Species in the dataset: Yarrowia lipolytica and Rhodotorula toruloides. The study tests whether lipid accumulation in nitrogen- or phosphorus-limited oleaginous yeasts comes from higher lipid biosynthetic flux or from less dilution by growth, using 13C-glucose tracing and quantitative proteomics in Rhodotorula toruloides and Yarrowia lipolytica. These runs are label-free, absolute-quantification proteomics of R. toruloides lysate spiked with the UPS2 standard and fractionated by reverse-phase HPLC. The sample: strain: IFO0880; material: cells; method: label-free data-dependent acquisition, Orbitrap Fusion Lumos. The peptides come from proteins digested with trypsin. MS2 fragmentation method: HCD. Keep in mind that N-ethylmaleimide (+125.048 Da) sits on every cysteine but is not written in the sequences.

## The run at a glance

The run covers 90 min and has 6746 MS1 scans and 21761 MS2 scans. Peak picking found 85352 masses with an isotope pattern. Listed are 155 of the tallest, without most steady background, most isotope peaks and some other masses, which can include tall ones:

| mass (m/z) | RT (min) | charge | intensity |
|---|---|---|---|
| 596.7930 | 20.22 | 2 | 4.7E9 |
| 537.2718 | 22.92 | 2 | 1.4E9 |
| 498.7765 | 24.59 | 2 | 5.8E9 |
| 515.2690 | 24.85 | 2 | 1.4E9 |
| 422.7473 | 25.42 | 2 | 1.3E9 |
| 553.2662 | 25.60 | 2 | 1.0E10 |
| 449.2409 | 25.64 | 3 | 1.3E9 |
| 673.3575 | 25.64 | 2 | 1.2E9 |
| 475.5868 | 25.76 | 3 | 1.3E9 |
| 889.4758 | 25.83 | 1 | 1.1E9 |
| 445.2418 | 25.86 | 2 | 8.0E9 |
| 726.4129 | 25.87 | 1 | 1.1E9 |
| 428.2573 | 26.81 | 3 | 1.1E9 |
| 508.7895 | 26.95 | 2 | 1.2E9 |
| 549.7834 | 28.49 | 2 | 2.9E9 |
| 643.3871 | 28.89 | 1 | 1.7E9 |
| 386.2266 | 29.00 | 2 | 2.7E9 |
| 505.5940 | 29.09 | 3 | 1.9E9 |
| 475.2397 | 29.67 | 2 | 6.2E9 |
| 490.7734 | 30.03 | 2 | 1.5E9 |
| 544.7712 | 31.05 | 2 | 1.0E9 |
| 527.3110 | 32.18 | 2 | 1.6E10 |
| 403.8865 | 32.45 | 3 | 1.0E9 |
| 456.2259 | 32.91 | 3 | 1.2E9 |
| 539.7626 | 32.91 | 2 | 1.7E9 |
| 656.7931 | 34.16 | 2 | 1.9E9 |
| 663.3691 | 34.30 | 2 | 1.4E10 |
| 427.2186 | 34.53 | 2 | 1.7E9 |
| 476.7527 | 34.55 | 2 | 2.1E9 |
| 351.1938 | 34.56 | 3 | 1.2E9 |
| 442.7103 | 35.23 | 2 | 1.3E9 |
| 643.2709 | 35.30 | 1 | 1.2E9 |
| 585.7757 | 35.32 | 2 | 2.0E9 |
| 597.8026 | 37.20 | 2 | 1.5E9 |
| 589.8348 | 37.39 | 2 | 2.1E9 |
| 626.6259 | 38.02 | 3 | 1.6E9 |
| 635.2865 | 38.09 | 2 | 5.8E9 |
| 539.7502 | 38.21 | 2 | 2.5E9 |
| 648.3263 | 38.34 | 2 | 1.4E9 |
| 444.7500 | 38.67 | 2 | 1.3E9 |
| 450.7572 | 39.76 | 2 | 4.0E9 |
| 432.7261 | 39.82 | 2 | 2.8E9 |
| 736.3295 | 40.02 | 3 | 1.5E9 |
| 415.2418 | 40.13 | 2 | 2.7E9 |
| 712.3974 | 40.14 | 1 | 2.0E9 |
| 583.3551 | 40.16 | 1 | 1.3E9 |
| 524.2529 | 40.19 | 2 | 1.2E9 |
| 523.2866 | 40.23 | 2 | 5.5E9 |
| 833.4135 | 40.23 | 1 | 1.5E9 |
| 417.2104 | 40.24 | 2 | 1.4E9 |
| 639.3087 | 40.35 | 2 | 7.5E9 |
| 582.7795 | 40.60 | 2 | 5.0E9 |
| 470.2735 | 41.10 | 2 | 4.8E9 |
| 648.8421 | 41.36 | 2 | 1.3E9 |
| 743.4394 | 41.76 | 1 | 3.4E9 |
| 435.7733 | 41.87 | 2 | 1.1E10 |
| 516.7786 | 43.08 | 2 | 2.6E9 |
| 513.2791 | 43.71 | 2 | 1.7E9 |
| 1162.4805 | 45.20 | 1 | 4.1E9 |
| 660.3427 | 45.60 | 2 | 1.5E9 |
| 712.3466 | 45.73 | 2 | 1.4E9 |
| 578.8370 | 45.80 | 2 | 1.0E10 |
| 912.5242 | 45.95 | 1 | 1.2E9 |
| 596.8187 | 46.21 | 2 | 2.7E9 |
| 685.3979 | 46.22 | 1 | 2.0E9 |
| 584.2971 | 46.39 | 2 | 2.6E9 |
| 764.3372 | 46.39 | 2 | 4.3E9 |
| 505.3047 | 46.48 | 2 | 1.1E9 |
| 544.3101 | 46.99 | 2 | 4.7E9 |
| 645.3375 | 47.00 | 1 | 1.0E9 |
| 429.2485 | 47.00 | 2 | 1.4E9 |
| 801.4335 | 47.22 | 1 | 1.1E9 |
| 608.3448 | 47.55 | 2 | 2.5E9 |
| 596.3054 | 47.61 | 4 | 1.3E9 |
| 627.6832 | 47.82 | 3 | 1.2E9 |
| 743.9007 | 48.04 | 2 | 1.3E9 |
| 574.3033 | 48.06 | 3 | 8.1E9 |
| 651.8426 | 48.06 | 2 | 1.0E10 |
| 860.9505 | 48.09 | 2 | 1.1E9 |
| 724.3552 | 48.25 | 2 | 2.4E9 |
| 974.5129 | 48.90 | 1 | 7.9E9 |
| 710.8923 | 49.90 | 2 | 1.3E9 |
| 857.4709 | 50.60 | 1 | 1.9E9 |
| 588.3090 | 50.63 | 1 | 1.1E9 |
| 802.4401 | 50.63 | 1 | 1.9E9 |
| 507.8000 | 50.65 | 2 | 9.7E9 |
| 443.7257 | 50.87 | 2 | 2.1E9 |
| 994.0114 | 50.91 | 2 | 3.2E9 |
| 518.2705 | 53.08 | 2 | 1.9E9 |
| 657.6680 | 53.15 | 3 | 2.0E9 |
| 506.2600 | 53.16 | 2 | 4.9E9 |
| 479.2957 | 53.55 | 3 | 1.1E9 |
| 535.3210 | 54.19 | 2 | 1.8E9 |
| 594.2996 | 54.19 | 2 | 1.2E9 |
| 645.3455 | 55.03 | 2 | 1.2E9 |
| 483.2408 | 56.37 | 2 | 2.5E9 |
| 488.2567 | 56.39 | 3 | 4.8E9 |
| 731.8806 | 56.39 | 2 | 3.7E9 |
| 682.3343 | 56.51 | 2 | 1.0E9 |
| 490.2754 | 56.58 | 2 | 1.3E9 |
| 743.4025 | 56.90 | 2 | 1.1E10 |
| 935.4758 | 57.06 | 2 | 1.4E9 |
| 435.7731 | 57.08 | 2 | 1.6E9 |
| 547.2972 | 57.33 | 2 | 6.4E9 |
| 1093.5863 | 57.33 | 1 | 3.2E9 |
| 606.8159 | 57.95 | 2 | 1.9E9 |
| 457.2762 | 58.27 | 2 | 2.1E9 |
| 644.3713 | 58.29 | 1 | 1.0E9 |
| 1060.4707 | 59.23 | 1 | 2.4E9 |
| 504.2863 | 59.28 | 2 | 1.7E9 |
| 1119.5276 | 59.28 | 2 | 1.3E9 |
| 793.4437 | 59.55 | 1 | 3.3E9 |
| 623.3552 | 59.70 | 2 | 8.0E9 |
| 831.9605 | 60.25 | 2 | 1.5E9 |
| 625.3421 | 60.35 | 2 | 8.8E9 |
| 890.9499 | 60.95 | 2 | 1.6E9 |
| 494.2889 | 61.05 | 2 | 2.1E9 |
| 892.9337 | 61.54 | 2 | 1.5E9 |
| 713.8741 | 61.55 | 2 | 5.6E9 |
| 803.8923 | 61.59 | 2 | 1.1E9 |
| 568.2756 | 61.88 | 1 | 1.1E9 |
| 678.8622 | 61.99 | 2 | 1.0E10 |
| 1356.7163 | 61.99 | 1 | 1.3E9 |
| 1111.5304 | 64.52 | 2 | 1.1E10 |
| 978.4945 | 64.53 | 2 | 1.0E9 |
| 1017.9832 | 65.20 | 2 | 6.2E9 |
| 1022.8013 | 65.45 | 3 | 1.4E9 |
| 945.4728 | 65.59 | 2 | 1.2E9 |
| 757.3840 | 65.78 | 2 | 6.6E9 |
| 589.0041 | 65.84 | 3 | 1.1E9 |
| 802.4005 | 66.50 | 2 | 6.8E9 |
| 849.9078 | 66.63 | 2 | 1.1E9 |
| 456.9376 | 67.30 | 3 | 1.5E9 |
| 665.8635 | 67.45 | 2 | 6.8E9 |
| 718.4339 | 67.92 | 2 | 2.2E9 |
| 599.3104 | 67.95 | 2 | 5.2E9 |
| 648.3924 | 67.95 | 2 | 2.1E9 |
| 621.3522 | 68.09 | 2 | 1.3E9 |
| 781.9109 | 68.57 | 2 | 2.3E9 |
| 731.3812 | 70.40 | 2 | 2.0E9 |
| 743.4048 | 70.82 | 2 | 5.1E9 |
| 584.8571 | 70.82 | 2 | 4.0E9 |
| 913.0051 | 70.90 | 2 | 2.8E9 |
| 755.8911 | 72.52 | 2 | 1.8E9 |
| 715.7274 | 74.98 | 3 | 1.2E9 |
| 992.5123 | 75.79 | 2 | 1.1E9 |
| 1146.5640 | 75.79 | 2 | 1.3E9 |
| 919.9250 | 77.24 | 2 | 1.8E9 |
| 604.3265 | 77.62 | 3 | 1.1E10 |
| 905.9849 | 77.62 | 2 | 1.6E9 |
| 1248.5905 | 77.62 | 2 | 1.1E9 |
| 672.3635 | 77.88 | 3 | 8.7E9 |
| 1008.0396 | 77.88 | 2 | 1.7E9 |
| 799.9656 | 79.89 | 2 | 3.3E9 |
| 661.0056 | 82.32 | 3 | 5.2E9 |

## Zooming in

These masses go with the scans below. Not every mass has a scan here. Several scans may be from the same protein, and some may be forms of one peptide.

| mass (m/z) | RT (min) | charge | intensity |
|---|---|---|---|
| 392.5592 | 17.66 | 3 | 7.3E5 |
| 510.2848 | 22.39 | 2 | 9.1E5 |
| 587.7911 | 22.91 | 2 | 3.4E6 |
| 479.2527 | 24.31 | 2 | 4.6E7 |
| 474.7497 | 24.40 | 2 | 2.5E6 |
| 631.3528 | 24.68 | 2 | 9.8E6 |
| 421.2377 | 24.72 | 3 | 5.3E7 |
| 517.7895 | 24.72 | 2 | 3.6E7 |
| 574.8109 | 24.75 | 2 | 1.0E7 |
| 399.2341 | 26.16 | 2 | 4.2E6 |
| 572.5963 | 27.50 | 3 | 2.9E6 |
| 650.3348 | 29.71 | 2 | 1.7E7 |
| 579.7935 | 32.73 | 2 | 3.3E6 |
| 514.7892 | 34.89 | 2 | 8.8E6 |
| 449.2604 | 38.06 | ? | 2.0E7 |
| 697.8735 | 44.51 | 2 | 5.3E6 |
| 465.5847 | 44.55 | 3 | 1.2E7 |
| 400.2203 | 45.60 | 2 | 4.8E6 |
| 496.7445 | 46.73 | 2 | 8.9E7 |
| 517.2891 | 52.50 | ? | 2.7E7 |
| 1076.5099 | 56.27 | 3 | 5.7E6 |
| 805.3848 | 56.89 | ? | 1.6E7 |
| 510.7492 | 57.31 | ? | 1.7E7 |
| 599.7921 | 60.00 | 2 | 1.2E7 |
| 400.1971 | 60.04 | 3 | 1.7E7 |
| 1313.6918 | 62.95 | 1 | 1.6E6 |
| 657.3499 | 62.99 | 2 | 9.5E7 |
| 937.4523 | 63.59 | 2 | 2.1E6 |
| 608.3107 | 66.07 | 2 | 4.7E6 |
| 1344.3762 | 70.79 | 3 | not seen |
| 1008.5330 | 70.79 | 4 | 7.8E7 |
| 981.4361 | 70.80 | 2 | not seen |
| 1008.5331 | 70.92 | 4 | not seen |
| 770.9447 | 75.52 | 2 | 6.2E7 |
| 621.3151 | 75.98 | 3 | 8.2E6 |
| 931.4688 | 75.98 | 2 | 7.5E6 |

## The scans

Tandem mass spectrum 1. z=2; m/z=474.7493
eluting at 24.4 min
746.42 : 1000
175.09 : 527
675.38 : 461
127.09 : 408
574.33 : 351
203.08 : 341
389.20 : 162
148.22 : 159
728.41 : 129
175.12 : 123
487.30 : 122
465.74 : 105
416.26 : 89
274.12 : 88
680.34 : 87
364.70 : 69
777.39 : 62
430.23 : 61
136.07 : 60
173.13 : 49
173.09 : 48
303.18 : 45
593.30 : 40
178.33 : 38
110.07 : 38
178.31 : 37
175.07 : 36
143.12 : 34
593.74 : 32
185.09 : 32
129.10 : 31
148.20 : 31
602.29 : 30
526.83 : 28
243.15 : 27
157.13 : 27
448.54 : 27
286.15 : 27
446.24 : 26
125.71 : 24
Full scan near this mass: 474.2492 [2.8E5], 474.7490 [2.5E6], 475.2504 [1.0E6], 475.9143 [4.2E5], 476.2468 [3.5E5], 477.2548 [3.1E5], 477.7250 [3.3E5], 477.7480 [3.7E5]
Fragment assignments: 175.12 [y1+ +R], 303.18 [y2+ +Q], 416.26 [y3+ +I], 487.30 [y4+ +A], 574.33 [y5+ +S], 675.38 [y6+ +T], 746.42 [y7+ +A], 203.08 [b2+ +AM], 274.12 [b3+ +A], 286.15 [y2-NH3+], 728.41 [y7-H2O+], 364.70 [y7-H2O++], 430.23 [y8-H2O++], 175.09 [a2+], 465.74 [precursor-H2O++], 173.09 [AT internal]
Interpretation: AMATSAIQR (firm, 99%)

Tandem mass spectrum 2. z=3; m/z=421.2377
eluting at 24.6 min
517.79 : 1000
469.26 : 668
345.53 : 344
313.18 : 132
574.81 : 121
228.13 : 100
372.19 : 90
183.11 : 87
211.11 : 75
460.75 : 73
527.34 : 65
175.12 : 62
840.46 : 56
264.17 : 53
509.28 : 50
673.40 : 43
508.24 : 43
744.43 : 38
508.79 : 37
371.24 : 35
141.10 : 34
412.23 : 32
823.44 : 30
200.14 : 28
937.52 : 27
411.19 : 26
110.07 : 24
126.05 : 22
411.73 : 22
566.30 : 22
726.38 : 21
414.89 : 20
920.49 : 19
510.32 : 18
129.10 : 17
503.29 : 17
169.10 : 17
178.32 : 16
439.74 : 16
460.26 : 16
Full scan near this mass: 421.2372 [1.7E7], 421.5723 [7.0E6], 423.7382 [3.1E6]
Fragment assignments: 175.12 [y1+ +R], 371.24 [y3+ +PV], 527.34 [y4+ +R], 264.17 [y4++], 840.46 [y7+ +PTD], 937.52 [y8+ +P], 469.26 [y8++], 313.18 [y8+++], 517.79 [y9++ +P], 345.53 [y9+++], 574.81 [y10++ +N], 228.13 [b2+ +IN], 510.32 [y4-NH3+], 726.38 [y6-NH3+], 823.44 [y7-NH3+], 411.73 [y7-H2O++], 412.23 [y7-NH3++], 920.49 [y8-NH3+], 460.26 [y8-H2O++], 460.75 [y8-NH3++], 508.79 [y9-H2O++], 509.28 [y9-NH3++], 566.30 [y10-NH3++], 211.11 [b2-NH3+], 200.14 [a2+], 411.19 [PPTD internal], 508.24 [PPPTD internal]
Interpretation: INPPPTDRPVR (firm, 99%)

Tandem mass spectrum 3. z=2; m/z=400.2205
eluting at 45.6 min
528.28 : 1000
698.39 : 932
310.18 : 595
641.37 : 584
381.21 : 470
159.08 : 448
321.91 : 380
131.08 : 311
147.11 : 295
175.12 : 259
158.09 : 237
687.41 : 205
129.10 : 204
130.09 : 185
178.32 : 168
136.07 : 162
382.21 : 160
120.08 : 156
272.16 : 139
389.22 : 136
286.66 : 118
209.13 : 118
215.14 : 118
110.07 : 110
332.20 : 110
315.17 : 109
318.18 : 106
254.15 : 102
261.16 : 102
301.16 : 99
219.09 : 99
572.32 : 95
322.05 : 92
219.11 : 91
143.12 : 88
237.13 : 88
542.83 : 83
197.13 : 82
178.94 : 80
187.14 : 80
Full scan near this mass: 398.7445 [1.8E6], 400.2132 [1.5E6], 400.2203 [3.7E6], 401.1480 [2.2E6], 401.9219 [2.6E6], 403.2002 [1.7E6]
Fragment assignments: 147.11 [y1+ +K], 310.18 [y2+ +Y], 381.21 [y3+ +A], 528.28 [y4+ +F], 641.37 [y5+ +L], 698.39 [y6+ +G], 159.08 [b2+ +TG], 129.10 [y1-H2O+], 130.09 [y1-NH3+], 254.15 [b3-H2O+], 131.08 [a2+], 219.11 [FA internal], 261.16 [LF internal], 318.18 [GLF internal], 332.20 [LFA internal], 389.22 [GLFA internal], 120.08 [Imm-F], 136.07 [Imm-Y]
Interpretation: TGLFAYK (firm, 99%)

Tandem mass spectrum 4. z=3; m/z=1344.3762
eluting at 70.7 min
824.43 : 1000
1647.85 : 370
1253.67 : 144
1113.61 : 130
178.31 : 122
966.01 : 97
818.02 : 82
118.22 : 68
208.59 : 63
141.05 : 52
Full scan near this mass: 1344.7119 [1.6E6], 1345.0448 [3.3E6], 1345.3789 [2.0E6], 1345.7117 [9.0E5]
Fragment assignments: 1253.67 [y11+], 1647.85 [y15+], 824.43 [b9+], 966.01 [b19++], 1113.61 [b22++ +PVV]
Interpretation: DAASTPIPAERPPSVVITQPVVSAPPAEPSLTQSQISHR (tentative, 60%); alternatively none of these (tentative, 40%)

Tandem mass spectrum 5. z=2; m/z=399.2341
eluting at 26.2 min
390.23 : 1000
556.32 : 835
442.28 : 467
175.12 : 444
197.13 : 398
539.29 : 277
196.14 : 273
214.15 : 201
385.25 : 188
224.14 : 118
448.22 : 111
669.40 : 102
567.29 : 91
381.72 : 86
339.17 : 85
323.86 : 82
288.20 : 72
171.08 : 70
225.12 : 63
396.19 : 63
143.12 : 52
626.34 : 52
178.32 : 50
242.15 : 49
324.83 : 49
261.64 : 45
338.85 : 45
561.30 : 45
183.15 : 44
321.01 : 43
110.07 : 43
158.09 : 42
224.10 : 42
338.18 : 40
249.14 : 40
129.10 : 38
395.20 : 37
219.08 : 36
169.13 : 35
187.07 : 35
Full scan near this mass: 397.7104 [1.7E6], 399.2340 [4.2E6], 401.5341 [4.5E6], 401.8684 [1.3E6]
Fragment assignments: 175.12 [y1+ +R], 288.20 [y2+ +I], 385.25 [y3+ +P], 442.28 [y4+ +G], 556.32 [y5+ +N], 669.40 [y6+ +L], 242.15 [b2+ +QL], 158.09 [y1-NH3+], 539.29 [y5-NH3+], 224.14 [b2-H2O+], 225.12 [b2-NH3+], 338.18 [b3-H2O+], 339.17 [b3-NH3+], 395.20 [b4-H2O+], 396.19 [b4-NH3+], 214.15 [a2+], 390.23 [precursor-H2O++]
Interpretation: QLNGPIR (firm, 99%)

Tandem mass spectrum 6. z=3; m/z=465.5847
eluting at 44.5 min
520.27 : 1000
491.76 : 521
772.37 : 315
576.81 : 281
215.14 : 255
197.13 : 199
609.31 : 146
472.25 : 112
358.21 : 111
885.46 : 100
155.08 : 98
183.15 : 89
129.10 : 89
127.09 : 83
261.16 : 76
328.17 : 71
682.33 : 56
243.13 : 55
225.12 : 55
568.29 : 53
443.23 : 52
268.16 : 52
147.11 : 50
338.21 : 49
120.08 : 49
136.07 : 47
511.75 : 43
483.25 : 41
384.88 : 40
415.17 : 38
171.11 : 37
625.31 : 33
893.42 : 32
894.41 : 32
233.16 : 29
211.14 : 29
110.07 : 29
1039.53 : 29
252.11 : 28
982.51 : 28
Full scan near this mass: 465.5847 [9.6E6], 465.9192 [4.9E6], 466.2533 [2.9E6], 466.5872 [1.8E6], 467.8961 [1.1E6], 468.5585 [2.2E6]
Fragment assignments: 147.11 [y1+ +K], 261.16 [y2+ +N], 358.21 [y3+ +P], 472.25 [y4+ +N], 609.31 [y5+ +H], 772.37 [y6+ +Y], 885.46 [y7+ +I], 443.23 [y7++], 982.51 [y8+ +P], 491.76 [y8++], 1039.53 [y9+ +G], 520.27 [y9++], 576.81 [y10++ +L], 384.88 [y10+++], 243.13 [b2+ +EL], 129.10 [y1-H2O+], 483.25 [y8-NH3++], 511.75 [y9-NH3++], 225.12 [b2-H2O+], 338.21 [b3-H2O+], 215.14 [a2+], 127.09 [GP-CO internal], 155.08 [GP internal], 171.11 [LG internal], 183.15 [PI-CO internal], 211.14 [PI internal], 252.11 [HN internal], 268.16 [LGP internal], 415.17 [YHN internal], 625.31 [PIYHN internal], 110.07 [Imm-H], 136.07 [Imm-Y]
Interpretation: ELLGPIYHNPNK (firm, 99%)

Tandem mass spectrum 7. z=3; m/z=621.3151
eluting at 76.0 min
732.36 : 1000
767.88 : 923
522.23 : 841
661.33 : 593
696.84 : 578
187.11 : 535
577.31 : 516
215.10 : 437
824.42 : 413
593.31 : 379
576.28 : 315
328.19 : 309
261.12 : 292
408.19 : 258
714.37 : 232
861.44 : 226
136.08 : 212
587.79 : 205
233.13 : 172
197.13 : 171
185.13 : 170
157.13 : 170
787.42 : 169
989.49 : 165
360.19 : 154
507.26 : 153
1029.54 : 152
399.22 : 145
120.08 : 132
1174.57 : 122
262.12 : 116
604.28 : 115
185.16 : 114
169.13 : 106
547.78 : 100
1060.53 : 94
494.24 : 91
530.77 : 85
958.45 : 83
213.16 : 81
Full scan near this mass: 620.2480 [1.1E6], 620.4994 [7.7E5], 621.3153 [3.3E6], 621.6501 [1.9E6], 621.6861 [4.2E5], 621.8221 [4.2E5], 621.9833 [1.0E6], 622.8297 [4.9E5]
Fragment assignments: 577.31 [y5+], 714.37 [y6+ +H], 861.44 [y7+ +F], 989.49 [y8+ +Q], 1060.53 [y9+ +A], 530.77 [y9++], 1174.57 [y10+ +N], 587.79 [y10++], 661.33 [y11++ +F], 696.84 [y12++ +A], 732.36 [y13++ +A], 767.88 [y14++ +A], 824.42 [y15++ +L], 215.10 [b2+ +DV], 328.19 [b3+ +L], 399.22 [b4+ +A], 187.11 [a2+], 157.13 [LA-CO internal], 185.13 [LA internal], 185.16 [VL-CO internal], 213.16 [VL internal], 262.12 [FN internal], 120.08 [Imm-F]
Interpretation: DVLAAAFNAQFHPTGFR (firm, 99%)

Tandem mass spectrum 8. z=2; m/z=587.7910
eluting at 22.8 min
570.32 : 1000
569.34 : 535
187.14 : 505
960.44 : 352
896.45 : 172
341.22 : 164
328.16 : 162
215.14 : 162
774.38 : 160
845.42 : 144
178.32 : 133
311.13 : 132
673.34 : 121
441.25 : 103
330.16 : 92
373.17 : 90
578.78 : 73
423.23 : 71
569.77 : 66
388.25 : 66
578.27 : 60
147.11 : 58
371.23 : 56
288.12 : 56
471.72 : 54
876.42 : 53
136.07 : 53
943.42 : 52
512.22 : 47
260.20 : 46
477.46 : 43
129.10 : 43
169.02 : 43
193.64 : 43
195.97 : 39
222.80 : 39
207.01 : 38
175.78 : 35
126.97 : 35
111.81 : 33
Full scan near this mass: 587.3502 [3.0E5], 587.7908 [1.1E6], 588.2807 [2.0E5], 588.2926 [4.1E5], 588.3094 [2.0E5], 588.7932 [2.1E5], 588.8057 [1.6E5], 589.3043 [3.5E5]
Fragment assignments: 147.11 [y1+ +K], 341.22 [y3+ +PP], 673.34 [y6+ +GQM[Oxidation]], 774.38 [y7+ +T], 845.42 [y8+ +A], 960.44 [y9+ +D], 215.14 [b2+ +TL], 330.16 [b3+ +D], 129.10 [y1-H2O+], 896.45 [y9-CH4SO+], 943.42 [y9-NH3+], 471.72 [y9-H2O++], 187.14 [a2+], 578.78 [precursor-H2O++], 288.12 [DAT internal]
Interpretation: TLDATGQM[Oxidation]PPK (firm, 99%)

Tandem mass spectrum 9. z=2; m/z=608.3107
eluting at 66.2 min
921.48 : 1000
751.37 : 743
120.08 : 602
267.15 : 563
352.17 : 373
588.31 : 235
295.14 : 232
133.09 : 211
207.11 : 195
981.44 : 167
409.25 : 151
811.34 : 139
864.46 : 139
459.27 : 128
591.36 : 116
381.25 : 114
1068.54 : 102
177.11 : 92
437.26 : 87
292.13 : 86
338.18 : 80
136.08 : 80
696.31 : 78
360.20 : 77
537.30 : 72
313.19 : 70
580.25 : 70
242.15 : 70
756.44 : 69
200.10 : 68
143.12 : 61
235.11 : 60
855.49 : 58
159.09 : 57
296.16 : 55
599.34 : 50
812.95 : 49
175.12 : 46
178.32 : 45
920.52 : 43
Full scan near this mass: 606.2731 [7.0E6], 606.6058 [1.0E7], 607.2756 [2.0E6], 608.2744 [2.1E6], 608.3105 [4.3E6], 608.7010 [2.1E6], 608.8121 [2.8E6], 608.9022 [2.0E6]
Fragment assignments: 175.12 [y1+ +R], 360.20 [y3+ +QG], 459.27 [y4+ +V], 588.31 [y5+ +E], 751.37 [y6+ +Y], 864.46 [y7+ +L], 921.48 [y8+ +G], 1068.54 [y9+ +F], 295.14 [b2+ +FF], 352.17 [b3+ +G], 267.15 [a2+], 120.08 [Imm-F], 136.08 [Imm-Y]
Interpretation: FFGLYEVQGR (firm, 99%)

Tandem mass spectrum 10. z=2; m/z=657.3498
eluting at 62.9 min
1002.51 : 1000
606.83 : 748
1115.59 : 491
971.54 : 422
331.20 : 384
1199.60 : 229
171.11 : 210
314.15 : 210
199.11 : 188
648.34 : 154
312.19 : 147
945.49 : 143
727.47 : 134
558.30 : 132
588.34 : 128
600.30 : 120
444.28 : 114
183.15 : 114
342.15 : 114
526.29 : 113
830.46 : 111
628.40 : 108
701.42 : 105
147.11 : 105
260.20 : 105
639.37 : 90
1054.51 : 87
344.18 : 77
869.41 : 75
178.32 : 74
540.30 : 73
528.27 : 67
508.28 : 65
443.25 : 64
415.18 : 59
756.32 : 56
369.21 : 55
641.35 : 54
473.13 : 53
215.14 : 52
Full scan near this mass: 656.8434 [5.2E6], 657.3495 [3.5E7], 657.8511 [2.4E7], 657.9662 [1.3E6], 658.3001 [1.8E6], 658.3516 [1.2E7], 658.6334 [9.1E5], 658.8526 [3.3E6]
Fragment assignments: 147.11 [y1+ +K], 260.20 [y2+ +L], 588.34 [y5+ +AQE], 701.42 [y6+ +L], 830.46 [y7+ +E], 945.49 [y8+ +D], 1002.51 [y9+ +G], 1115.59 [y10+ +I], 558.30 [y10++], 606.83 [y11++ +P], 199.11 [b2+ +TP], 312.19 [b3+ +I], 369.21 [b4+ +G], 1054.51 [b10+], 171.11 [a2+], 648.34 [precursor-H2O++], 415.18 [IGDE internal]
Interpretation: TPIGDELAQELK (firm, 99%)

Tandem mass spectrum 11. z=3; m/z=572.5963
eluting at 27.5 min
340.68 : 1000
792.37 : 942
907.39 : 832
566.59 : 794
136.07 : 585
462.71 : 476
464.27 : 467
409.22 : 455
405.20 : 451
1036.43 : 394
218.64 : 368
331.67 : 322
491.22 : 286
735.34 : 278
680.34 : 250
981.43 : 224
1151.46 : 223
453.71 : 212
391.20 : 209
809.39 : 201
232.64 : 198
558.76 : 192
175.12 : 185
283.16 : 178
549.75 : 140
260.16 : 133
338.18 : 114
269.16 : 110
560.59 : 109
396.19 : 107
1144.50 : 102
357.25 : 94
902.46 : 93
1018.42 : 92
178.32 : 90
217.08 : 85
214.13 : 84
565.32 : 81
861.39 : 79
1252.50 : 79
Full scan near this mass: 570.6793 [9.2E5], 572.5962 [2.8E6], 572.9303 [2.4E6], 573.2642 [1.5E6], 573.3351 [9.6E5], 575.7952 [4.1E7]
Fragment assignments: 175.12 [y1+ +R], 338.18 [y2+ +Y], 409.22 [y3+ +A], 735.34 [y5+ +YY], 792.37 [y6+ +G], 907.39 [y7+ +N[Deamidated]], 1036.43 [y8+ +E], 1151.46 [y9+ +D], 1252.50 [y10+ +T], 214.13 [b2+ +GR], 464.27 [b4+ +LH], 232.64 [b4++], 565.32 [b5+ +T], 283.16 [b5++], 680.34 [b6+ +D], 340.68 [b6++], 809.39 [b7+ +E], 405.20 [b7++], 462.71 [b8++ +N[Deamidated]], 981.43 [b9+ +G], 491.22 [b9++], 1144.50 [b10+ +Y], 1018.42 [y8-H2O+], 331.67 [b6-H2O++], 396.19 [b7-H2O++], 453.71 [b8-H2O++], 566.59 [precursor-H2O+++], 217.08 [TD internal], 136.07 [Imm-Y]
Interpretation: GRLHTDEN[Deamidated]GYYAYR (firm, 99%)

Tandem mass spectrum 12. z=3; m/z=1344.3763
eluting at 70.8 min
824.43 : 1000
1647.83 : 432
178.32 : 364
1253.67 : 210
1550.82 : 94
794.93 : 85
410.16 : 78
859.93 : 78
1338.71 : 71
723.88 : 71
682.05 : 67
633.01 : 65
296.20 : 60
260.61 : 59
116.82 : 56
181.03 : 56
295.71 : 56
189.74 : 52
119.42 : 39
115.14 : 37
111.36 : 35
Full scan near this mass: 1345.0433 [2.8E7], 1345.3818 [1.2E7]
Fragment assignments: 1253.67 [y11+], 1550.82 [y14+ +PAE], 1647.83 [y15+ +P], 859.93 [y16++ +A], 824.43 [b9+], 794.93 [b16++], 1338.71 [precursor-NH3+++], 296.20 [PVV internal]
Interpretation: DAASTPIPAERPPSVVITQPVVSAPPAEPSLTQSQISHR (tentative, 60%); alternatively none of these (tentative, 40%)

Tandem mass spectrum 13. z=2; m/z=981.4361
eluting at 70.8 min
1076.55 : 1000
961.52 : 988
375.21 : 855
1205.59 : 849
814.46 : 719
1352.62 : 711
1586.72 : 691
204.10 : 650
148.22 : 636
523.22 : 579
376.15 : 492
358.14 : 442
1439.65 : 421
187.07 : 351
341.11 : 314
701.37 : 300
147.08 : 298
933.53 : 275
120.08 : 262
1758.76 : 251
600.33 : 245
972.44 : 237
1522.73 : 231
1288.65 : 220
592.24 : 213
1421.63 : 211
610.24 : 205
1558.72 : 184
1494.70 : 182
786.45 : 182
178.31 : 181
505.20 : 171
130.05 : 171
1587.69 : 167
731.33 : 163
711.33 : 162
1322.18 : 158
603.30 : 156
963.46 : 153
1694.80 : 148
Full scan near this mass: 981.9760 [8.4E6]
Fragment assignments: 147.08 [y1+ +Q], 204.10 [y2+ +G], 376.15 [y4+ +GD], 523.22 [y5+ +F], 610.24 [y6+ +S], 375.21 [b3+ +AFR], 600.33 [b5+ +PQ], 701.37 [b6+ +T], 814.46 [b7+ +L], 961.52 [b8+ +F], 1076.55 [b9+ +D], 1205.59 [b10+ +E], 603.30 [b10++], 1352.62 [b11+ +M[Oxidation]], 1439.65 [b12+ +S], 1586.72 [b13+ +F], 1758.76 [b15+ +GD], 130.05 [y1-NH3+], 187.07 [y2-NH3+], 358.14 [y4-H2O+], 505.20 [y5-H2O+], 592.24 [y6-H2O+], 1421.63 [b12-H2O+], 711.33 [b12-H2O++], 1522.73 [b13-CH4SO+], 933.53 [a8+], 1558.72 [a13+], 972.44 [precursor-H2O++], 120.08 [Imm-F]
Interpretation: AFRPQTLFDEM[Oxidation]SFGDGQ (firm, 99%)

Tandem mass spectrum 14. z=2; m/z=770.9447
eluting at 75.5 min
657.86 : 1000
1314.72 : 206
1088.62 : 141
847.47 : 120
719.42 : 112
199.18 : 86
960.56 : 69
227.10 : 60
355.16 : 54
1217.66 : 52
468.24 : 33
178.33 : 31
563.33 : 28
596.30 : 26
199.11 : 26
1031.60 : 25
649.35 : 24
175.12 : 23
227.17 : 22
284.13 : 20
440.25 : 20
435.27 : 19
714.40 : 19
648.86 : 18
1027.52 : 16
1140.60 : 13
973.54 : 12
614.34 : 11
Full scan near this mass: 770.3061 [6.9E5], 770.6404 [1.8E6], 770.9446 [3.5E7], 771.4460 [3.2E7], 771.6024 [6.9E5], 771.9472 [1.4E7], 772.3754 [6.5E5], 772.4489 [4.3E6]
Fragment assignments: 175.12 [y1+ +R], 435.27 [y3+ +FI], 563.33 [y4+ +Q], 719.42 [y6+ +GV], 847.47 [y7+ +Q], 960.56 [y8+ +L], 1031.60 [y9+ +A], 1088.62 [y10+ +G], 1217.66 [y11+ +E], 1314.72 [y12+ +P], 657.86 [y12++], 714.40 [y13++ +I], 227.17 [b2+ +II], 648.86 [y12-H2O++], 649.35 [y12-NH3++], 199.18 [a2+], 199.11 [PE-CO internal], 227.10 [PE internal], 284.13 [PEG internal], 355.16 [PEGA internal], 468.24 [PEGAL internal], 596.30 [PEGALQ internal]
Interpretation: IIPEGALQGVQFIR (firm, 99%)

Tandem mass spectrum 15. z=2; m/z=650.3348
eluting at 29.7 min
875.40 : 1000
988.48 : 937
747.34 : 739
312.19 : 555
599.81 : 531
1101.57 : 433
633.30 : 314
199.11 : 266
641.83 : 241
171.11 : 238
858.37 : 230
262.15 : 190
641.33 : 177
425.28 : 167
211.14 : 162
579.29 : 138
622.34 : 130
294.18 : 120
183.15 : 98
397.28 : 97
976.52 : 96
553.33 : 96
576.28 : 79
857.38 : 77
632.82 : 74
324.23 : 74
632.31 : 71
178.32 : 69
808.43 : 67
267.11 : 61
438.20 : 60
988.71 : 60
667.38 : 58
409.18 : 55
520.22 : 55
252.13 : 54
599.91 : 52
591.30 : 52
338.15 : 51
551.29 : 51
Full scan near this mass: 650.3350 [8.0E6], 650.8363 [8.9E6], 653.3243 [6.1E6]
Fragment assignments: 262.15 [y2+ +SR], 576.28 [y5+ +GQE], 633.30 [y6+ +G], 747.34 [y7+ +N], 875.40 [y8+ +Q], 438.20 [y8++], 988.48 [y9+ +L], 1101.57 [y10+ +L], 551.29 [y10++], 599.81 [y11++ +P], 199.11 [b2+ +TP], 312.19 [b3+ +L], 425.28 [b4+ +L], 553.33 [b5+ +Q], 667.38 [b6+ +N], 857.38 [y8-H2O+], 858.37 [y8-NH3+], 591.30 [y11-NH3++], 294.18 [b3-H2O+], 171.11 [a2+], 397.28 [a4+], 641.33 [precursor-H2O++], 641.83 [precursor-NH3++], 183.15 [PL-CO internal], 211.14 [PL internal], 324.23 [PLL internal]
Interpretation: TPLLQNGGQESR (firm, 99%)

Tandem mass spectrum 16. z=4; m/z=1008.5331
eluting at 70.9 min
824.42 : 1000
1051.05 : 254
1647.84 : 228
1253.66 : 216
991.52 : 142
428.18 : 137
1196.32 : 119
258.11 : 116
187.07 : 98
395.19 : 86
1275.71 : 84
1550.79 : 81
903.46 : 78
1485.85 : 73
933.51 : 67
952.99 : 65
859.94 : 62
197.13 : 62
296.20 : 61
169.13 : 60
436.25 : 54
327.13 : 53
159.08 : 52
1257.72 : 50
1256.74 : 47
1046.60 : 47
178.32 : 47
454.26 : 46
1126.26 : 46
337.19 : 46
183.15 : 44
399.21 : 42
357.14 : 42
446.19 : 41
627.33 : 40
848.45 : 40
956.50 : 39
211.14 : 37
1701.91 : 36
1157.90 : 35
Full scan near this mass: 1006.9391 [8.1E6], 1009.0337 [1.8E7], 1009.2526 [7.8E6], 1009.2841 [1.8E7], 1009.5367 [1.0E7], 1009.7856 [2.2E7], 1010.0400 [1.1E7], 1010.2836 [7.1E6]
Fragment assignments: 399.21 [y3+ +SHR], 956.50 [y8+], 1253.66 [y11+ +PSL], 627.33 [y11++], 1550.79 [y14+ +PAE], 1647.84 [y15+ +P], 859.94 [y16++ +A], 903.46 [y17++ +S], 952.99 [y18++ +V], 1051.05 [y20++ +PV], 187.07 [b2+ +DA], 258.11 [b3+ +A], 446.19 [b5+ +ST], 1701.91 [b17+], 327.13 [b4-H2O+], 428.18 [b5-H2O+], 159.08 [a2+], 169.13 [PV-CO internal], 183.15 [PI-CO internal], 197.13 [PV internal], 211.14 [PI internal], 296.20 [PVV internal], 337.19 [APPA internal], 395.19 [PPAE internal], 454.26 [PVVSA internal]
Interpretation: DAASTPIPAERPPSVVITQPVVSAPPAEPSLTQSQISHR (good, 85%); alternatively none of these (speculative, 15%)

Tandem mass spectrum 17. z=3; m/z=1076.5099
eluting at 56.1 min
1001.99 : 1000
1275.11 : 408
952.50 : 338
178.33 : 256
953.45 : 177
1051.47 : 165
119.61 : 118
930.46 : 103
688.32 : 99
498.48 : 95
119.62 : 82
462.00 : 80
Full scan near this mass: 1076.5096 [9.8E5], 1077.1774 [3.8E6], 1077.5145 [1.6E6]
Fragment assignments: 952.50 [y9+], 953.45 [y19++], 1001.99 [y20++ +P], 1275.11 [y25++]
Interpretation: YLDSSLPSSFQPPPSSSSAPQDPHAATATQR (tentative, 60%); alternatively none of these (tentative, 40%)

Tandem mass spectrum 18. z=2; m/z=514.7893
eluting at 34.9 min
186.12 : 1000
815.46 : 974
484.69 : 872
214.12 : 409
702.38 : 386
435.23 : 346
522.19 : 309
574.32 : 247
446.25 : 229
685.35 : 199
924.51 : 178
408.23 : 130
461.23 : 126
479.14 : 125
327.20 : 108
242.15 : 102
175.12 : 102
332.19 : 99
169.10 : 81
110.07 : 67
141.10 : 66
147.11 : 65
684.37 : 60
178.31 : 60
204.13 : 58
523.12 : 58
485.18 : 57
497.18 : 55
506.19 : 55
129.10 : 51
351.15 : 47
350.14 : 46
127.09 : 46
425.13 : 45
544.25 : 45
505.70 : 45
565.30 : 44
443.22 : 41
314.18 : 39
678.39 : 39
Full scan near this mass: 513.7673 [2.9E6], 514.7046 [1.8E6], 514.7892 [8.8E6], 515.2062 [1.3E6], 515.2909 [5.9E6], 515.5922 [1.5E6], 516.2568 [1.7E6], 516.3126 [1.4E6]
Fragment assignments: 147.11 [y1+ +K], 204.13 [y2+ +G], 332.19 [y3+ +Q], 461.23 [y4+ +E], 574.32 [y5+ +I], 702.38 [y6+ +Q], 815.46 [y7+ +I], 408.23 [y7++], 214.12 [b2+ +NV], 327.20 [b3+ +I], 129.10 [y1-H2O+], 314.18 [y3-H2O+], 443.22 [y4-H2O+], 684.37 [y6-H2O+], 685.35 [y6-NH3+], 186.12 [a2+], 242.15 [IQ internal]
Interpretation: NVIQIEQGK (firm, 99%)

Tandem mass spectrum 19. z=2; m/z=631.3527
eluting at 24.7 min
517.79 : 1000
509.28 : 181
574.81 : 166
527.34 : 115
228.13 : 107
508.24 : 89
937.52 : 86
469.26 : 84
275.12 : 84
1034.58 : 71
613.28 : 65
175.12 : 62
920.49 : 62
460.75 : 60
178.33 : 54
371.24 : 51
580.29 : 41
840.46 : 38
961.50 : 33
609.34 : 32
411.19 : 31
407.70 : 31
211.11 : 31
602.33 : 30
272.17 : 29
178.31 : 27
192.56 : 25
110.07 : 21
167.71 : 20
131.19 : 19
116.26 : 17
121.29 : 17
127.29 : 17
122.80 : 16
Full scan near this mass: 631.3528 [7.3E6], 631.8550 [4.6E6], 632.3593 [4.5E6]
The same neutral mass as scan 2, in a different charge state and at about the same time. Recurring here: that scan's y1+, y3+, y4+, y7+, y8+, y8++, y9++ and y10++.
Fragment assignments: 175.12 [y1+ +R], 371.24 [y3+ +PV], 527.34 [y4+ +R], 840.46 [y7+ +PTD], 937.52 [y8+ +P], 469.26 [y8++], 1034.58 [y9+ +P], 517.79 [y9++], 574.81 [y10++ +N], 228.13 [b2+ +IN], 920.49 [y8-NH3+], 460.75 [y8-NH3++], 509.28 [y9-NH3++], 211.11 [b2-NH3+], 602.33 [b6-H2O+], 411.19 [PPTD internal], 508.24 [PPPTD internal]
Interpretation: INPPPTDRPVR (firm, 99%)

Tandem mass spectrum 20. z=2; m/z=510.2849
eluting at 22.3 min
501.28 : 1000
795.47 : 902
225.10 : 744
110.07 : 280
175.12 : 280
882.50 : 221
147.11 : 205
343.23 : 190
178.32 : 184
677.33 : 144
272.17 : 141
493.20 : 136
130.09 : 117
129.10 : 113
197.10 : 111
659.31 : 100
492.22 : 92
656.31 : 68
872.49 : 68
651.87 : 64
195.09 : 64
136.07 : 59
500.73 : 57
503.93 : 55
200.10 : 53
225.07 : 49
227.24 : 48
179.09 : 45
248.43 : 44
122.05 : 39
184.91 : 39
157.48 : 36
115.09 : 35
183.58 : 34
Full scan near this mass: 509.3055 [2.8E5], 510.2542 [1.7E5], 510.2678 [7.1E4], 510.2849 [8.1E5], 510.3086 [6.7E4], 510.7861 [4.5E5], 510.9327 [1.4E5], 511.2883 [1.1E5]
Fragment assignments: 147.11 [y1+ +K], 343.23 [y3+ +PV], 795.47 [y8+], 882.50 [y9+ +S], 225.10 [b2+ +HS], 677.33 [b7+], 129.10 [y1-H2O+], 130.09 [y1-NH3+], 659.31 [b7-H2O+], 197.10 [a2+], 501.28 [precursor-H2O++], 110.07 [Imm-H]
Interpretation: HSPQGGLPVK (fair, 75%); alternatively none of these (speculative, 25%)

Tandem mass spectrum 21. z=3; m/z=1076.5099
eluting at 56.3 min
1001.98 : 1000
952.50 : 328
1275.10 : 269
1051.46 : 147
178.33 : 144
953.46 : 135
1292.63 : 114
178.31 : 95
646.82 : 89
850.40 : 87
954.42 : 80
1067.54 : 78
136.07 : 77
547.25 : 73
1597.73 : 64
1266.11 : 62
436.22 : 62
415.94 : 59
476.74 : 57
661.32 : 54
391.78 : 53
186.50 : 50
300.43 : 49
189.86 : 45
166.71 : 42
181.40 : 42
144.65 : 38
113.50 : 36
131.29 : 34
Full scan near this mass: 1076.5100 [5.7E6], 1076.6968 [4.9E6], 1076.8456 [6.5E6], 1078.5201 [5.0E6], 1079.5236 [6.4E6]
Fragment assignments: 952.50 [y9+], 476.74 [y9++], 1292.63 [y12+ +PQD], 646.82 [y12++], 953.46 [y19++], 1001.98 [y20++ +P], 1275.10 [y25++], 1266.11 [y25-H2O++], 661.32 [b6-H2O+], 136.07 [Imm-Y]
Interpretation: YLDSSLPSSFQPPPSSSSAPQDPHAATATQR (tentative, 60%); alternatively none of these (tentative, 40%)

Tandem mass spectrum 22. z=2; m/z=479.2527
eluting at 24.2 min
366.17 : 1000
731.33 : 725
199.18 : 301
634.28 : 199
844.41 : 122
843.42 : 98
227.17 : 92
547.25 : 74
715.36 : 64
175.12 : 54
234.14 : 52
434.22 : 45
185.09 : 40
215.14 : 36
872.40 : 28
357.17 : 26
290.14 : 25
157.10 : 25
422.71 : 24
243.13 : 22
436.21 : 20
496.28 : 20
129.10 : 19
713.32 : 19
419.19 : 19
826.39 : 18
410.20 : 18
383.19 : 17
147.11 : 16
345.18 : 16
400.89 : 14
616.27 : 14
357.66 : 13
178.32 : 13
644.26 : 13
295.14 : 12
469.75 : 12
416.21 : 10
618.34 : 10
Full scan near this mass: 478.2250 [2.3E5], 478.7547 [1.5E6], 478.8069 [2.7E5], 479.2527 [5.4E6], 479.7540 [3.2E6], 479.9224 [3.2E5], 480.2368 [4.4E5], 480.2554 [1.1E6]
Fragment assignments: 175.12 [y1+ +R], 290.14 [y2+ +D], 419.19 [y3+ +E], 547.25 [y4+ +Q], 634.28 [y5+ +S], 731.33 [y6+ +P], 366.17 [y6++], 422.71 [y7++ +L], 227.17 [b2+ +LL], 616.27 [y5-H2O+], 713.32 [y6-H2O+], 357.17 [y6-H2O++], 357.66 [y6-NH3++], 199.18 [a2+], 157.10 [PS-CO internal], 185.09 [PS internal]
Interpretation: LLPSQEDR (firm, 99%)

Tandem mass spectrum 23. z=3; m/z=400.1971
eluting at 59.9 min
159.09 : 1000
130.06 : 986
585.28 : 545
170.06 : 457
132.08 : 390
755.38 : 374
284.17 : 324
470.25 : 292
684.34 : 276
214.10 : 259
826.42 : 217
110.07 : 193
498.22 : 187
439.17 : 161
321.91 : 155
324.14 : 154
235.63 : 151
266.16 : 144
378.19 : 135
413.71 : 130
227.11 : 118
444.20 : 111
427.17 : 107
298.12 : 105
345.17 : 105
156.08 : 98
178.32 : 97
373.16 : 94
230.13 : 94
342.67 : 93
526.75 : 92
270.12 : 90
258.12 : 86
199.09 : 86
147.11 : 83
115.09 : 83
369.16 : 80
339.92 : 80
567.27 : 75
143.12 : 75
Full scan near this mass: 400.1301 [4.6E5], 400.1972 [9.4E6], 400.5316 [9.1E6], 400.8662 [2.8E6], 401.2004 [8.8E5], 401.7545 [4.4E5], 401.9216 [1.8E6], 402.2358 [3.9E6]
Fragment assignments: 147.11 [y1+ +K], 284.17 [y2+ +H], 470.25 [y3+ +W], 235.63 [y3++], 585.28 [y4+ +D], 684.34 [y5+ +V], 342.67 [y5++], 755.38 [y6+ +A], 378.19 [y6++], 826.42 [y7+ +A], 413.71 [y7++], 373.16 [b2+ +WW], 444.20 [b3+ +A], 266.16 [y2-H2O+], 227.11 [y3-NH3++], 567.27 [y4-H2O+], 345.17 [a2+], 230.13 [WA-CO internal], 258.12 [WA internal], 324.14 [WH internal], 439.17 [DWH internal], 110.07 [Imm-H], 159.09 [Imm-W]
Interpretation: WWAAVDWHK (firm, 99%)

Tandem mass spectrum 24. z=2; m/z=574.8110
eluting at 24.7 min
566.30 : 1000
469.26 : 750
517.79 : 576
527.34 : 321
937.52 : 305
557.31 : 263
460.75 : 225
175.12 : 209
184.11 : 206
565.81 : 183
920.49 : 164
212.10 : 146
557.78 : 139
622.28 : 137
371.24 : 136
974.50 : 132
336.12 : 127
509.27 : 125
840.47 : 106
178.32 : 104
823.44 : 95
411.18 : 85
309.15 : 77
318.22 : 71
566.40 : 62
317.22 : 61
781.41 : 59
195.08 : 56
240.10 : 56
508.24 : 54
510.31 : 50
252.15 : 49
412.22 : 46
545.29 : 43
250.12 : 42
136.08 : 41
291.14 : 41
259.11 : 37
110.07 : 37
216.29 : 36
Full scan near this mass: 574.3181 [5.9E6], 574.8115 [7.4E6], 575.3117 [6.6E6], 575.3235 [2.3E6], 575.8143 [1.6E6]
Relative to scan 19, this peptide measures about 113.08 Da lighter. Recurring here: that scan's y1+, y3+, y4+, y7+, y8+, y8++ and y9++.
Fragment assignments: 175.12 [y1+ +R], 371.24 [y3+ +PV], 527.34 [y4+ +R], 840.47 [y7+ +PTD], 937.52 [y8+ +P], 469.26 [y8++], 517.79 [y9++ +P], 212.10 [b2+ +NP], 309.15 [b3+ +P], 622.28 [b6+ +PTD], 974.50 [b9+ +RPV], 510.31 [y4-NH3+], 823.44 [y7-NH3+], 412.22 [y7-NH3++], 920.49 [y8-NH3+], 460.75 [y8-NH3++], 509.27 [y9-NH3++], 195.08 [b2-NH3+], 291.14 [b3-H2O+], 184.11 [a2+], 565.81 [precursor-H2O++], 566.30 [precursor-NH3++], 411.18 [PPTD internal], 508.24 [PPPTD internal]
Interpretation: NPPPTDRPVR (firm, 99%)

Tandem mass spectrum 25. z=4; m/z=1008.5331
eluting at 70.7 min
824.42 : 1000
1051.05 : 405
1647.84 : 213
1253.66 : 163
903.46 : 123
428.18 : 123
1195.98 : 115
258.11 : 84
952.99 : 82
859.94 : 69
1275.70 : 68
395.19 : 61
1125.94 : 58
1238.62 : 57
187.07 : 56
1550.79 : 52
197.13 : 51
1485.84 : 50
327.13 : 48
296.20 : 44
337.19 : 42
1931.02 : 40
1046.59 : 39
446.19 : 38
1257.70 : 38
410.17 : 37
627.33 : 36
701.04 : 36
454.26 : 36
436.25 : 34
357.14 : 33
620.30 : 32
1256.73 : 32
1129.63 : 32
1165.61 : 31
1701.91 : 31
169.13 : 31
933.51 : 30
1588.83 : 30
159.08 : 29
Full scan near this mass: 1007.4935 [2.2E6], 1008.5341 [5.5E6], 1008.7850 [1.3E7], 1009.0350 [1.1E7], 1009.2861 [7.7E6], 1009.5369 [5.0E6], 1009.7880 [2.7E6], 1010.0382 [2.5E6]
The same precursor as scan 16 and at about the same time. Shared peaks include that scan's y11+, y11++, y14+, y15+, y16++, y17++, y18++ and y20++.
Fragment assignments: 1253.66 [y11+], 627.33 [y11++], 1550.79 [y14+ +PAE], 1647.84 [y15+ +P], 859.94 [y16++ +A], 903.46 [y17++ +S], 952.99 [y18++ +V], 1051.05 [y20++ +PV], 701.04 [y20+++], 1165.61 [y22++ +TQ], 1125.94 [y32+++], 1195.98 [y34+++ +PI], 187.07 [b2+ +DA], 258.11 [b3+ +A], 446.19 [b5+ +ST], 1588.83 [b16+], 1701.91 [b17+ +I], 1931.02 [b19+ +TQ], 327.13 [b4-H2O+], 428.18 [b5-H2O+], 159.08 [a2+], 169.13 [PV-CO internal], 197.13 [PV internal], 296.20 [PVV internal], 337.19 [APPA internal], 395.19 [PPAE internal], 454.26 [PVVSA internal]
Interpretation: DAASTPIPAERPPSVVITQPVVSAPPAEPSLTQSQISHR (good, 85%); alternatively none of these (speculative, 15%)

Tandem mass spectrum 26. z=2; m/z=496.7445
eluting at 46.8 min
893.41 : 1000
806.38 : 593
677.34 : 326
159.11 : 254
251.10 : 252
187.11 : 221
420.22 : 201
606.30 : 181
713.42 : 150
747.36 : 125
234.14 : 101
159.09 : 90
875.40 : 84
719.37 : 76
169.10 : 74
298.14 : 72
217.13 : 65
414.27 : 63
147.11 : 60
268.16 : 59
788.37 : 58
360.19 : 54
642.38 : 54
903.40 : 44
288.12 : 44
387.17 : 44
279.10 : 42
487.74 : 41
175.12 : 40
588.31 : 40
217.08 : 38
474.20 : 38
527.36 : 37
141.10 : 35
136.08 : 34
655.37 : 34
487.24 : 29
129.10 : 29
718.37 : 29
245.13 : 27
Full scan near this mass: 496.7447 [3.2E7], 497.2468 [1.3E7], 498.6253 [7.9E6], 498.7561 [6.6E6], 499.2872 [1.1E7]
Fragment assignments: 147.11 [y1+ +K], 234.14 [y2+ +S], 420.22 [y3+ +W], 606.30 [y4+ +W], 677.34 [y5+ +A], 806.38 [y6+ +E], 893.41 [y7+ +S], 187.11 [b2+ +VS], 129.10 [y1-H2O+], 788.37 [y6-H2O+], 875.40 [y7-H2O+], 169.10 [b2-H2O+], 298.14 [b3-H2O+], 159.11 [a2+], 487.74 [precursor-H2O++], 217.08 [SE internal], 288.12 [SEA internal], 474.20 [SEAW internal], 159.09 [Imm-W]
Interpretation: VSEAWWSK (firm, 99%)
Probable co-eluting peptide: DYADIPAVK, 2+, precursor 496.26. Ions: 279.10 [b2+], 414.27 [y4+], 527.36 [y5+], 642.38 [y6+], 713.42 [y7+]

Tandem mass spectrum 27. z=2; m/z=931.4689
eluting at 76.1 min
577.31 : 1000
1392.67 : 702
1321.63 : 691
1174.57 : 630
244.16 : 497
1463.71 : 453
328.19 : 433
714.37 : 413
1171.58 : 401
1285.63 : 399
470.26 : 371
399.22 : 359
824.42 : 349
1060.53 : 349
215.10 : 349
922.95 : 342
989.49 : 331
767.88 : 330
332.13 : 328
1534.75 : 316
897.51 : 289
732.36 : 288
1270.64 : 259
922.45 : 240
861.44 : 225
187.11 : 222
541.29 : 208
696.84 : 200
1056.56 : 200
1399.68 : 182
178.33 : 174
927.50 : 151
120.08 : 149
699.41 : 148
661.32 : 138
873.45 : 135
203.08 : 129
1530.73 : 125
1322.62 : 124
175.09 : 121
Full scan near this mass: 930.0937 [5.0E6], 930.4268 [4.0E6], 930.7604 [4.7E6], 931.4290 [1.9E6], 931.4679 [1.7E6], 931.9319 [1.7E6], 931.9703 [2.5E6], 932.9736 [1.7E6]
The same neutral mass as scan 7, at another charge and at about the same time. Shared peaks include that scan's y8+, y9+, y10+, y11++, y12++, y13++, y14++ and y15++.
Fragment assignments: 577.31 [y5+], 714.37 [y6+ +H], 861.44 [y7+ +F], 989.49 [y8+ +Q], 1060.53 [y9+ +A], 1174.57 [y10+ +N], 1321.63 [y11+ +F], 661.32 [y11++], 1392.67 [y12+ +A], 696.84 [y12++], 1463.71 [y13+ +A], 732.36 [y13++], 1534.75 [y14+ +A], 767.88 [y14++], 824.42 [y15++ +L], 215.10 [b2+ +DV], 328.19 [b3+ +L], 399.22 [b4+ +A], 470.26 [b5+ +A], 541.29 [b6+ +A], 873.45 [b9+ +FNA], 1285.63 [b12+ +QFH], 187.11 [a2+], 922.95 [precursor-NH3++], 120.08 [Imm-F]
Interpretation: DVLAAAFNAQFHPTGFR (firm, 99%)

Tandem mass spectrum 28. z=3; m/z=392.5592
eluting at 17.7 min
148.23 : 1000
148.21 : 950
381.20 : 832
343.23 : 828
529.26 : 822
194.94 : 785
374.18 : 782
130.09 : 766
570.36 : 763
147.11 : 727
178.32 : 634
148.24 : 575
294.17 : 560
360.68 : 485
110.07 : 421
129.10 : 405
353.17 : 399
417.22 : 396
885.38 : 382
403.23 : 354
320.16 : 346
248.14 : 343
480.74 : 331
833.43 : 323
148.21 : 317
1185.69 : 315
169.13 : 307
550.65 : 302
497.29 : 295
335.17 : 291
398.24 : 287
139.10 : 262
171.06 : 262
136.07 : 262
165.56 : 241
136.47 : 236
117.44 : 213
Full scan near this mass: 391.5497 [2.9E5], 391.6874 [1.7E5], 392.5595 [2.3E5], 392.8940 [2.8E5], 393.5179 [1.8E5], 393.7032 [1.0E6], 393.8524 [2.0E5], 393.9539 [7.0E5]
Fragment assignments: 147.11 [y1+ +K], 343.23 [y3+ +PV], 570.36 [y6+ +GGL], 398.24 [y8++ +PQ], 294.17 [b2+ +RH], 381.20 [b3+ +S], 360.68 [b7++], 833.43 [b8+ +L], 417.22 [b8++], 129.10 [y1-H2O+], 130.09 [y1-NH3+], 110.07 [Imm-H]
Interpretation: RHSPQGGLPVK (firm, 99%)

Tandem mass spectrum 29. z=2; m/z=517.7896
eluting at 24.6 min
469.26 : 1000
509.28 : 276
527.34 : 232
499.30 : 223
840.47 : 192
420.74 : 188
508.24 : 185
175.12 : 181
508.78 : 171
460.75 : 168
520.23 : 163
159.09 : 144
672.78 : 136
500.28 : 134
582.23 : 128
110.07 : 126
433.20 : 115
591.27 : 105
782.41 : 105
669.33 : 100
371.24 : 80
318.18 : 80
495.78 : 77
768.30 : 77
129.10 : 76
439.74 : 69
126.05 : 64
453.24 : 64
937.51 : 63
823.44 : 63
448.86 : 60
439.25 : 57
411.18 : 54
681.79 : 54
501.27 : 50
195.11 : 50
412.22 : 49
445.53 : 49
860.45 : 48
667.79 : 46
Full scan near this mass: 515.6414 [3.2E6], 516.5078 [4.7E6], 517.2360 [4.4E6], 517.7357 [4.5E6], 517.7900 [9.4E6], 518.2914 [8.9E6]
Against scan 24, the neutral mass is about 114.04 Da lighter. The two peak together, so the shorter may have broken off the longer in the ion source. Shared peaks include that scan's y1+, y3+, y4+, y7+, y8+ and y8++. Shifted by that mass: scan 24's b3+ to 195.11 (b2+ here), b6+ to 508.24 (b5+ here), b9+ to 860.45 (b8+ here).
Fragment assignments: 175.12 [y1+ +R], 371.24 [y3+ +PV], 527.34 [y4+ +R], 840.47 [y7+ +PTD], 420.74 [y7++], 937.51 [y8+ +P], 469.26 [y8++], 195.11 [b2+ +PP], 508.24 [b5+ +PTD], 860.45 [b8+ +RPV], 823.44 [y7-NH3+], 412.22 [y7-NH3++], 460.75 [y8-NH3++], 508.78 [precursor-H2O++], 509.28 [precursor-NH3++], 411.18 [PPTD internal]
Interpretation: PPPTDRPVR (firm, 98%)

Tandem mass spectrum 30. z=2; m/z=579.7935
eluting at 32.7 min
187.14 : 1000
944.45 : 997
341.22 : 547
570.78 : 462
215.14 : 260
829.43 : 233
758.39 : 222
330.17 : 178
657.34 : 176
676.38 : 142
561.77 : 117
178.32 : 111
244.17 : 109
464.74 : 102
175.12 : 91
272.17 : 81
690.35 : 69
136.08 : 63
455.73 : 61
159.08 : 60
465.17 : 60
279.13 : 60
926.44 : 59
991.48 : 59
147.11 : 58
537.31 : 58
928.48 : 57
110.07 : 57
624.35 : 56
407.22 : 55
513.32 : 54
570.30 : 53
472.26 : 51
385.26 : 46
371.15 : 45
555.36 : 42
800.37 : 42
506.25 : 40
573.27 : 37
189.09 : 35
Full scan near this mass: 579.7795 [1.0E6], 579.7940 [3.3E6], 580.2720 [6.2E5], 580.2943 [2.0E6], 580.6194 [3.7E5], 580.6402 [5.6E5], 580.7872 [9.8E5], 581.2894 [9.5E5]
Against scan 8, this peptide measures about 16.00 Da lighter. Recurring here: that scan's b2+, b3+, y1+ and y3+. Moved by the same mass: scan 8's y6+ to 657.34, y7+ to 758.39, y8+ to 829.43, y9+ to 944.45.
Fragment assignments: 147.11 [y1+ +K], 244.17 [y2+ +P], 341.22 [y3+ +P], 472.26 [y4+ +M], 657.34 [y6+ +GQ], 758.39 [y7+ +T], 829.43 [y8+ +A], 944.45 [y9+ +D], 215.14 [b2+ +TL], 330.17 [b3+ +D], 926.44 [y9-H2O+], 800.37 [b8-H2O+], 187.14 [a2+], 159.08 [TG internal]
Interpretation: TLDATGQMPPK (firm, 99%)

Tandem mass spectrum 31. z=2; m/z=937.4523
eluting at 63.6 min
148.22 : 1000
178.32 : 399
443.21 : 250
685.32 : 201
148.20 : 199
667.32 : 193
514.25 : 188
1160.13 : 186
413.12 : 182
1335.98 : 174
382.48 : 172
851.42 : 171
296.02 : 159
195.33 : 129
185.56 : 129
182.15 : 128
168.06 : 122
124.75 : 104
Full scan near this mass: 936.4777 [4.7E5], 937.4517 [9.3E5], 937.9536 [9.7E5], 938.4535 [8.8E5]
Fragment assignments: no assignments
Interpretation: none found

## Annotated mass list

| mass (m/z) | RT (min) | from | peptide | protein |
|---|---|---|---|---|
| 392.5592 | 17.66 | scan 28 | RHSPQGGLPVK | choline-phosphate cytidylyltransferase (A0A511KQA7) |
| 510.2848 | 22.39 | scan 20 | HSPQGGLPVK (uncertain) | choline-phosphate cytidylyltransferase (A0A511KQA7), if the peptide is right |
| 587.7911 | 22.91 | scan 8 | TLDATGQM[Oxidation]PPK | rRNA adenine N(6)-methyltransferase (A0A0K3CQG8) |
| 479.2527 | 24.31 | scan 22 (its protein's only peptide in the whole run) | LLPSQEDR | RHTO0S14e02696g1_1 (A0A061BK37) (rests on one peptide) |
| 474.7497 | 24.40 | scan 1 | AMATSAIQR | non-specific serine/threonine protein kinase (A0A0K3CNL3) |
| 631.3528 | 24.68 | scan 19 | INPPPTDRPVR | choline-phosphate cytidylyltransferase (A0A511KQA7) |
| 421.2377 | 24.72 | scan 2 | INPPPTDRPVR | choline-phosphate cytidylyltransferase (A0A511KQA7) |
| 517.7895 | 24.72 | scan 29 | PPPTDRPVR | choline-phosphate cytidylyltransferase (A0A511KQA7) |
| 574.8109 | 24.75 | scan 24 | NPPPTDRPVR | choline-phosphate cytidylyltransferase (A0A511KQA7) |
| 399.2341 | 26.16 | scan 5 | QLNGPIR | choline-phosphate cytidylyltransferase (A0A511KQA7) |
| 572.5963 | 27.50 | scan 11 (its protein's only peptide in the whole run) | GRLHTDEN[Deamidated]GYYAYR | Intradiol ring-cleavage dioxygenase (A0A2T0AFV7) (rests on one peptide) |
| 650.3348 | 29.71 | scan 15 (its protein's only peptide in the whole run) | TPLLQNGGQESR | FGENESH: predicted gene_3.546 protein (A0A0K3C905) (rests on one peptide) |
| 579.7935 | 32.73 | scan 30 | TLDATGQMPPK | rRNA adenine N(6)-methyltransferase (A0A0K3CQG8) |
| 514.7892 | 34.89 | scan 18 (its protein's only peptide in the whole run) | NVIQIEQGK | BY PROTMAP: gi|647403126|emb|CDR49284.1| RHTO0S25e00430g1_1 [Rhodosporidium toruloides] (A0A0K3CPU4) (rests on one peptide) |
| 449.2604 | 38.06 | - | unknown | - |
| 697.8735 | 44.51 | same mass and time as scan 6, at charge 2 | ELLGPIYHNPNK | Protein HIR (A0A0K3CGS3) |
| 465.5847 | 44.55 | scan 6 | ELLGPIYHNPNK | Protein HIR (A0A0K3CGS3) |
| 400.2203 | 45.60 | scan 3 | TGLFAYK | choline-phosphate cytidylyltransferase (A0A511KQA7) |
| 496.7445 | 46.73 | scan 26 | VSEAWWSK | Protein HIR (A0A0K3CGS3) |
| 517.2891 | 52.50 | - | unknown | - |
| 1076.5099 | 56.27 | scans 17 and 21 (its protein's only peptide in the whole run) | YLDSSLPSSFQPPPSSSSAPQDPHAATATQR (uncertain) | BY PROTMAP: gi|472583373|gb|EMS21016.1| tubulin-specific chaperone E [Rhodosporidium toruloides NP11] gi|647401726|emb|CDR48081.1| RHTO0S16e00848g1_1 [Rhodosporidium toruloides] (A0A0K3C9D7), if the peptide is right (rests on one peptide) |
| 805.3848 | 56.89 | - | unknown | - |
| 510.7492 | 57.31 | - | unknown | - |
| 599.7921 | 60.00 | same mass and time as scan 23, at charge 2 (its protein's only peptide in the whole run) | WWAAVDWHK | Manganese superoxide dismutase (A0A0K3CNV9) (rests on one peptide) |
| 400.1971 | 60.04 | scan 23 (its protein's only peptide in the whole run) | WWAAVDWHK | Manganese superoxide dismutase (A0A0K3CNV9) (rests on one peptide) |
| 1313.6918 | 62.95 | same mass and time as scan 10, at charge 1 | TPIGDELAQELK | a variant or close relative of choline-phosphate cytidylyltransferase (A0A511KQA7) |
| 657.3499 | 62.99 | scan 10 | TPIGDELAQELK | a variant or close relative of choline-phosphate cytidylyltransferase (A0A511KQA7) |
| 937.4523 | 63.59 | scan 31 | unknown | - |
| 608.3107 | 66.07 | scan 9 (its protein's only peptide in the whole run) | FFGLYEVQGR | Cell cycle checkpoint control protein RAD9A (A0A511KBA5) (rests on one peptide) |
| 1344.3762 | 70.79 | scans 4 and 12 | DAASTPIPAERPPSVVITQPVVSAPPAEPSLTQSQISHR (uncertain) | non-specific serine/threonine protein kinase (A0A0K3CNL3), if the peptide is right |
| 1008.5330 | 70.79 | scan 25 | DAASTPIPAERPPSVVITQPVVSAPPAEPSLTQSQISHR | non-specific serine/threonine protein kinase (A0A0K3CNL3) |
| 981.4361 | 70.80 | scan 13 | AFRPQTLFDEM[Oxidation]SFGDGQ | rRNA adenine N(6)-methyltransferase (A0A0K3CQG8) |
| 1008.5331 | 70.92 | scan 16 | DAASTPIPAERPPSVVITQPVVSAPPAEPSLTQSQISHR | non-specific serine/threonine protein kinase (A0A0K3CNL3) |
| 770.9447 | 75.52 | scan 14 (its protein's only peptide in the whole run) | IIPEGALQGVQFIR | Macrofage activating glycoprotein (A0A511KAI5) (rests on one peptide) |
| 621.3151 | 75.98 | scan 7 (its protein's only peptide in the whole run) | DVLAAAFNAQFHPTGFR | BY PROTMAP: gi|647397343|emb|CDR40319.1| RHTO0S05e01420g1_1 [Rhodosporidium toruloides] (A0A0K3CGH5) (rests on one peptide) |
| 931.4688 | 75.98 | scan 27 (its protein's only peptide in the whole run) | DVLAAAFNAQFHPTGFR | BY PROTMAP: gi|647397343|emb|CDR40319.1| RHTO0S05e01420g1_1 [Rhodosporidium toruloides] (A0A0K3CGH5) (rests on one peptide) |

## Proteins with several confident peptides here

- Scans 1, 16 and 25: 2 peptides of non-specific serine/threonine protein kinase (FGENESH: predicted gene_13.264, A0A0K3CNL3). These scans cover residues 1225-1263 and 1357-1365 of its 1521 residues. Scans 4 and 12 may belong here too.
- Scans 2, 3, 5, 10, 19, 24, 28 and 29: 7 peptides of choline-phosphate cytidylyltransferase (Rt10032_c22g6550, A0A511KQA7) or of its close relatives. Scan 20 may belong here too.
- Scans 6 and 26: 2 peptides of Protein HIR (FGENESH: predicted gene_6.533, A0A0K3CGS3). These scans cover residues 780-787 and 945-956 of its 1004 residues.
- Scans 8, 13 and 30: 2 peptides of rRNA adenine N(6)-methyltransferase (FGENESH: predicted gene_16.130, A0A0K3CQG8). These scans cover residues 343-353 and 376-392 of its 392 residues.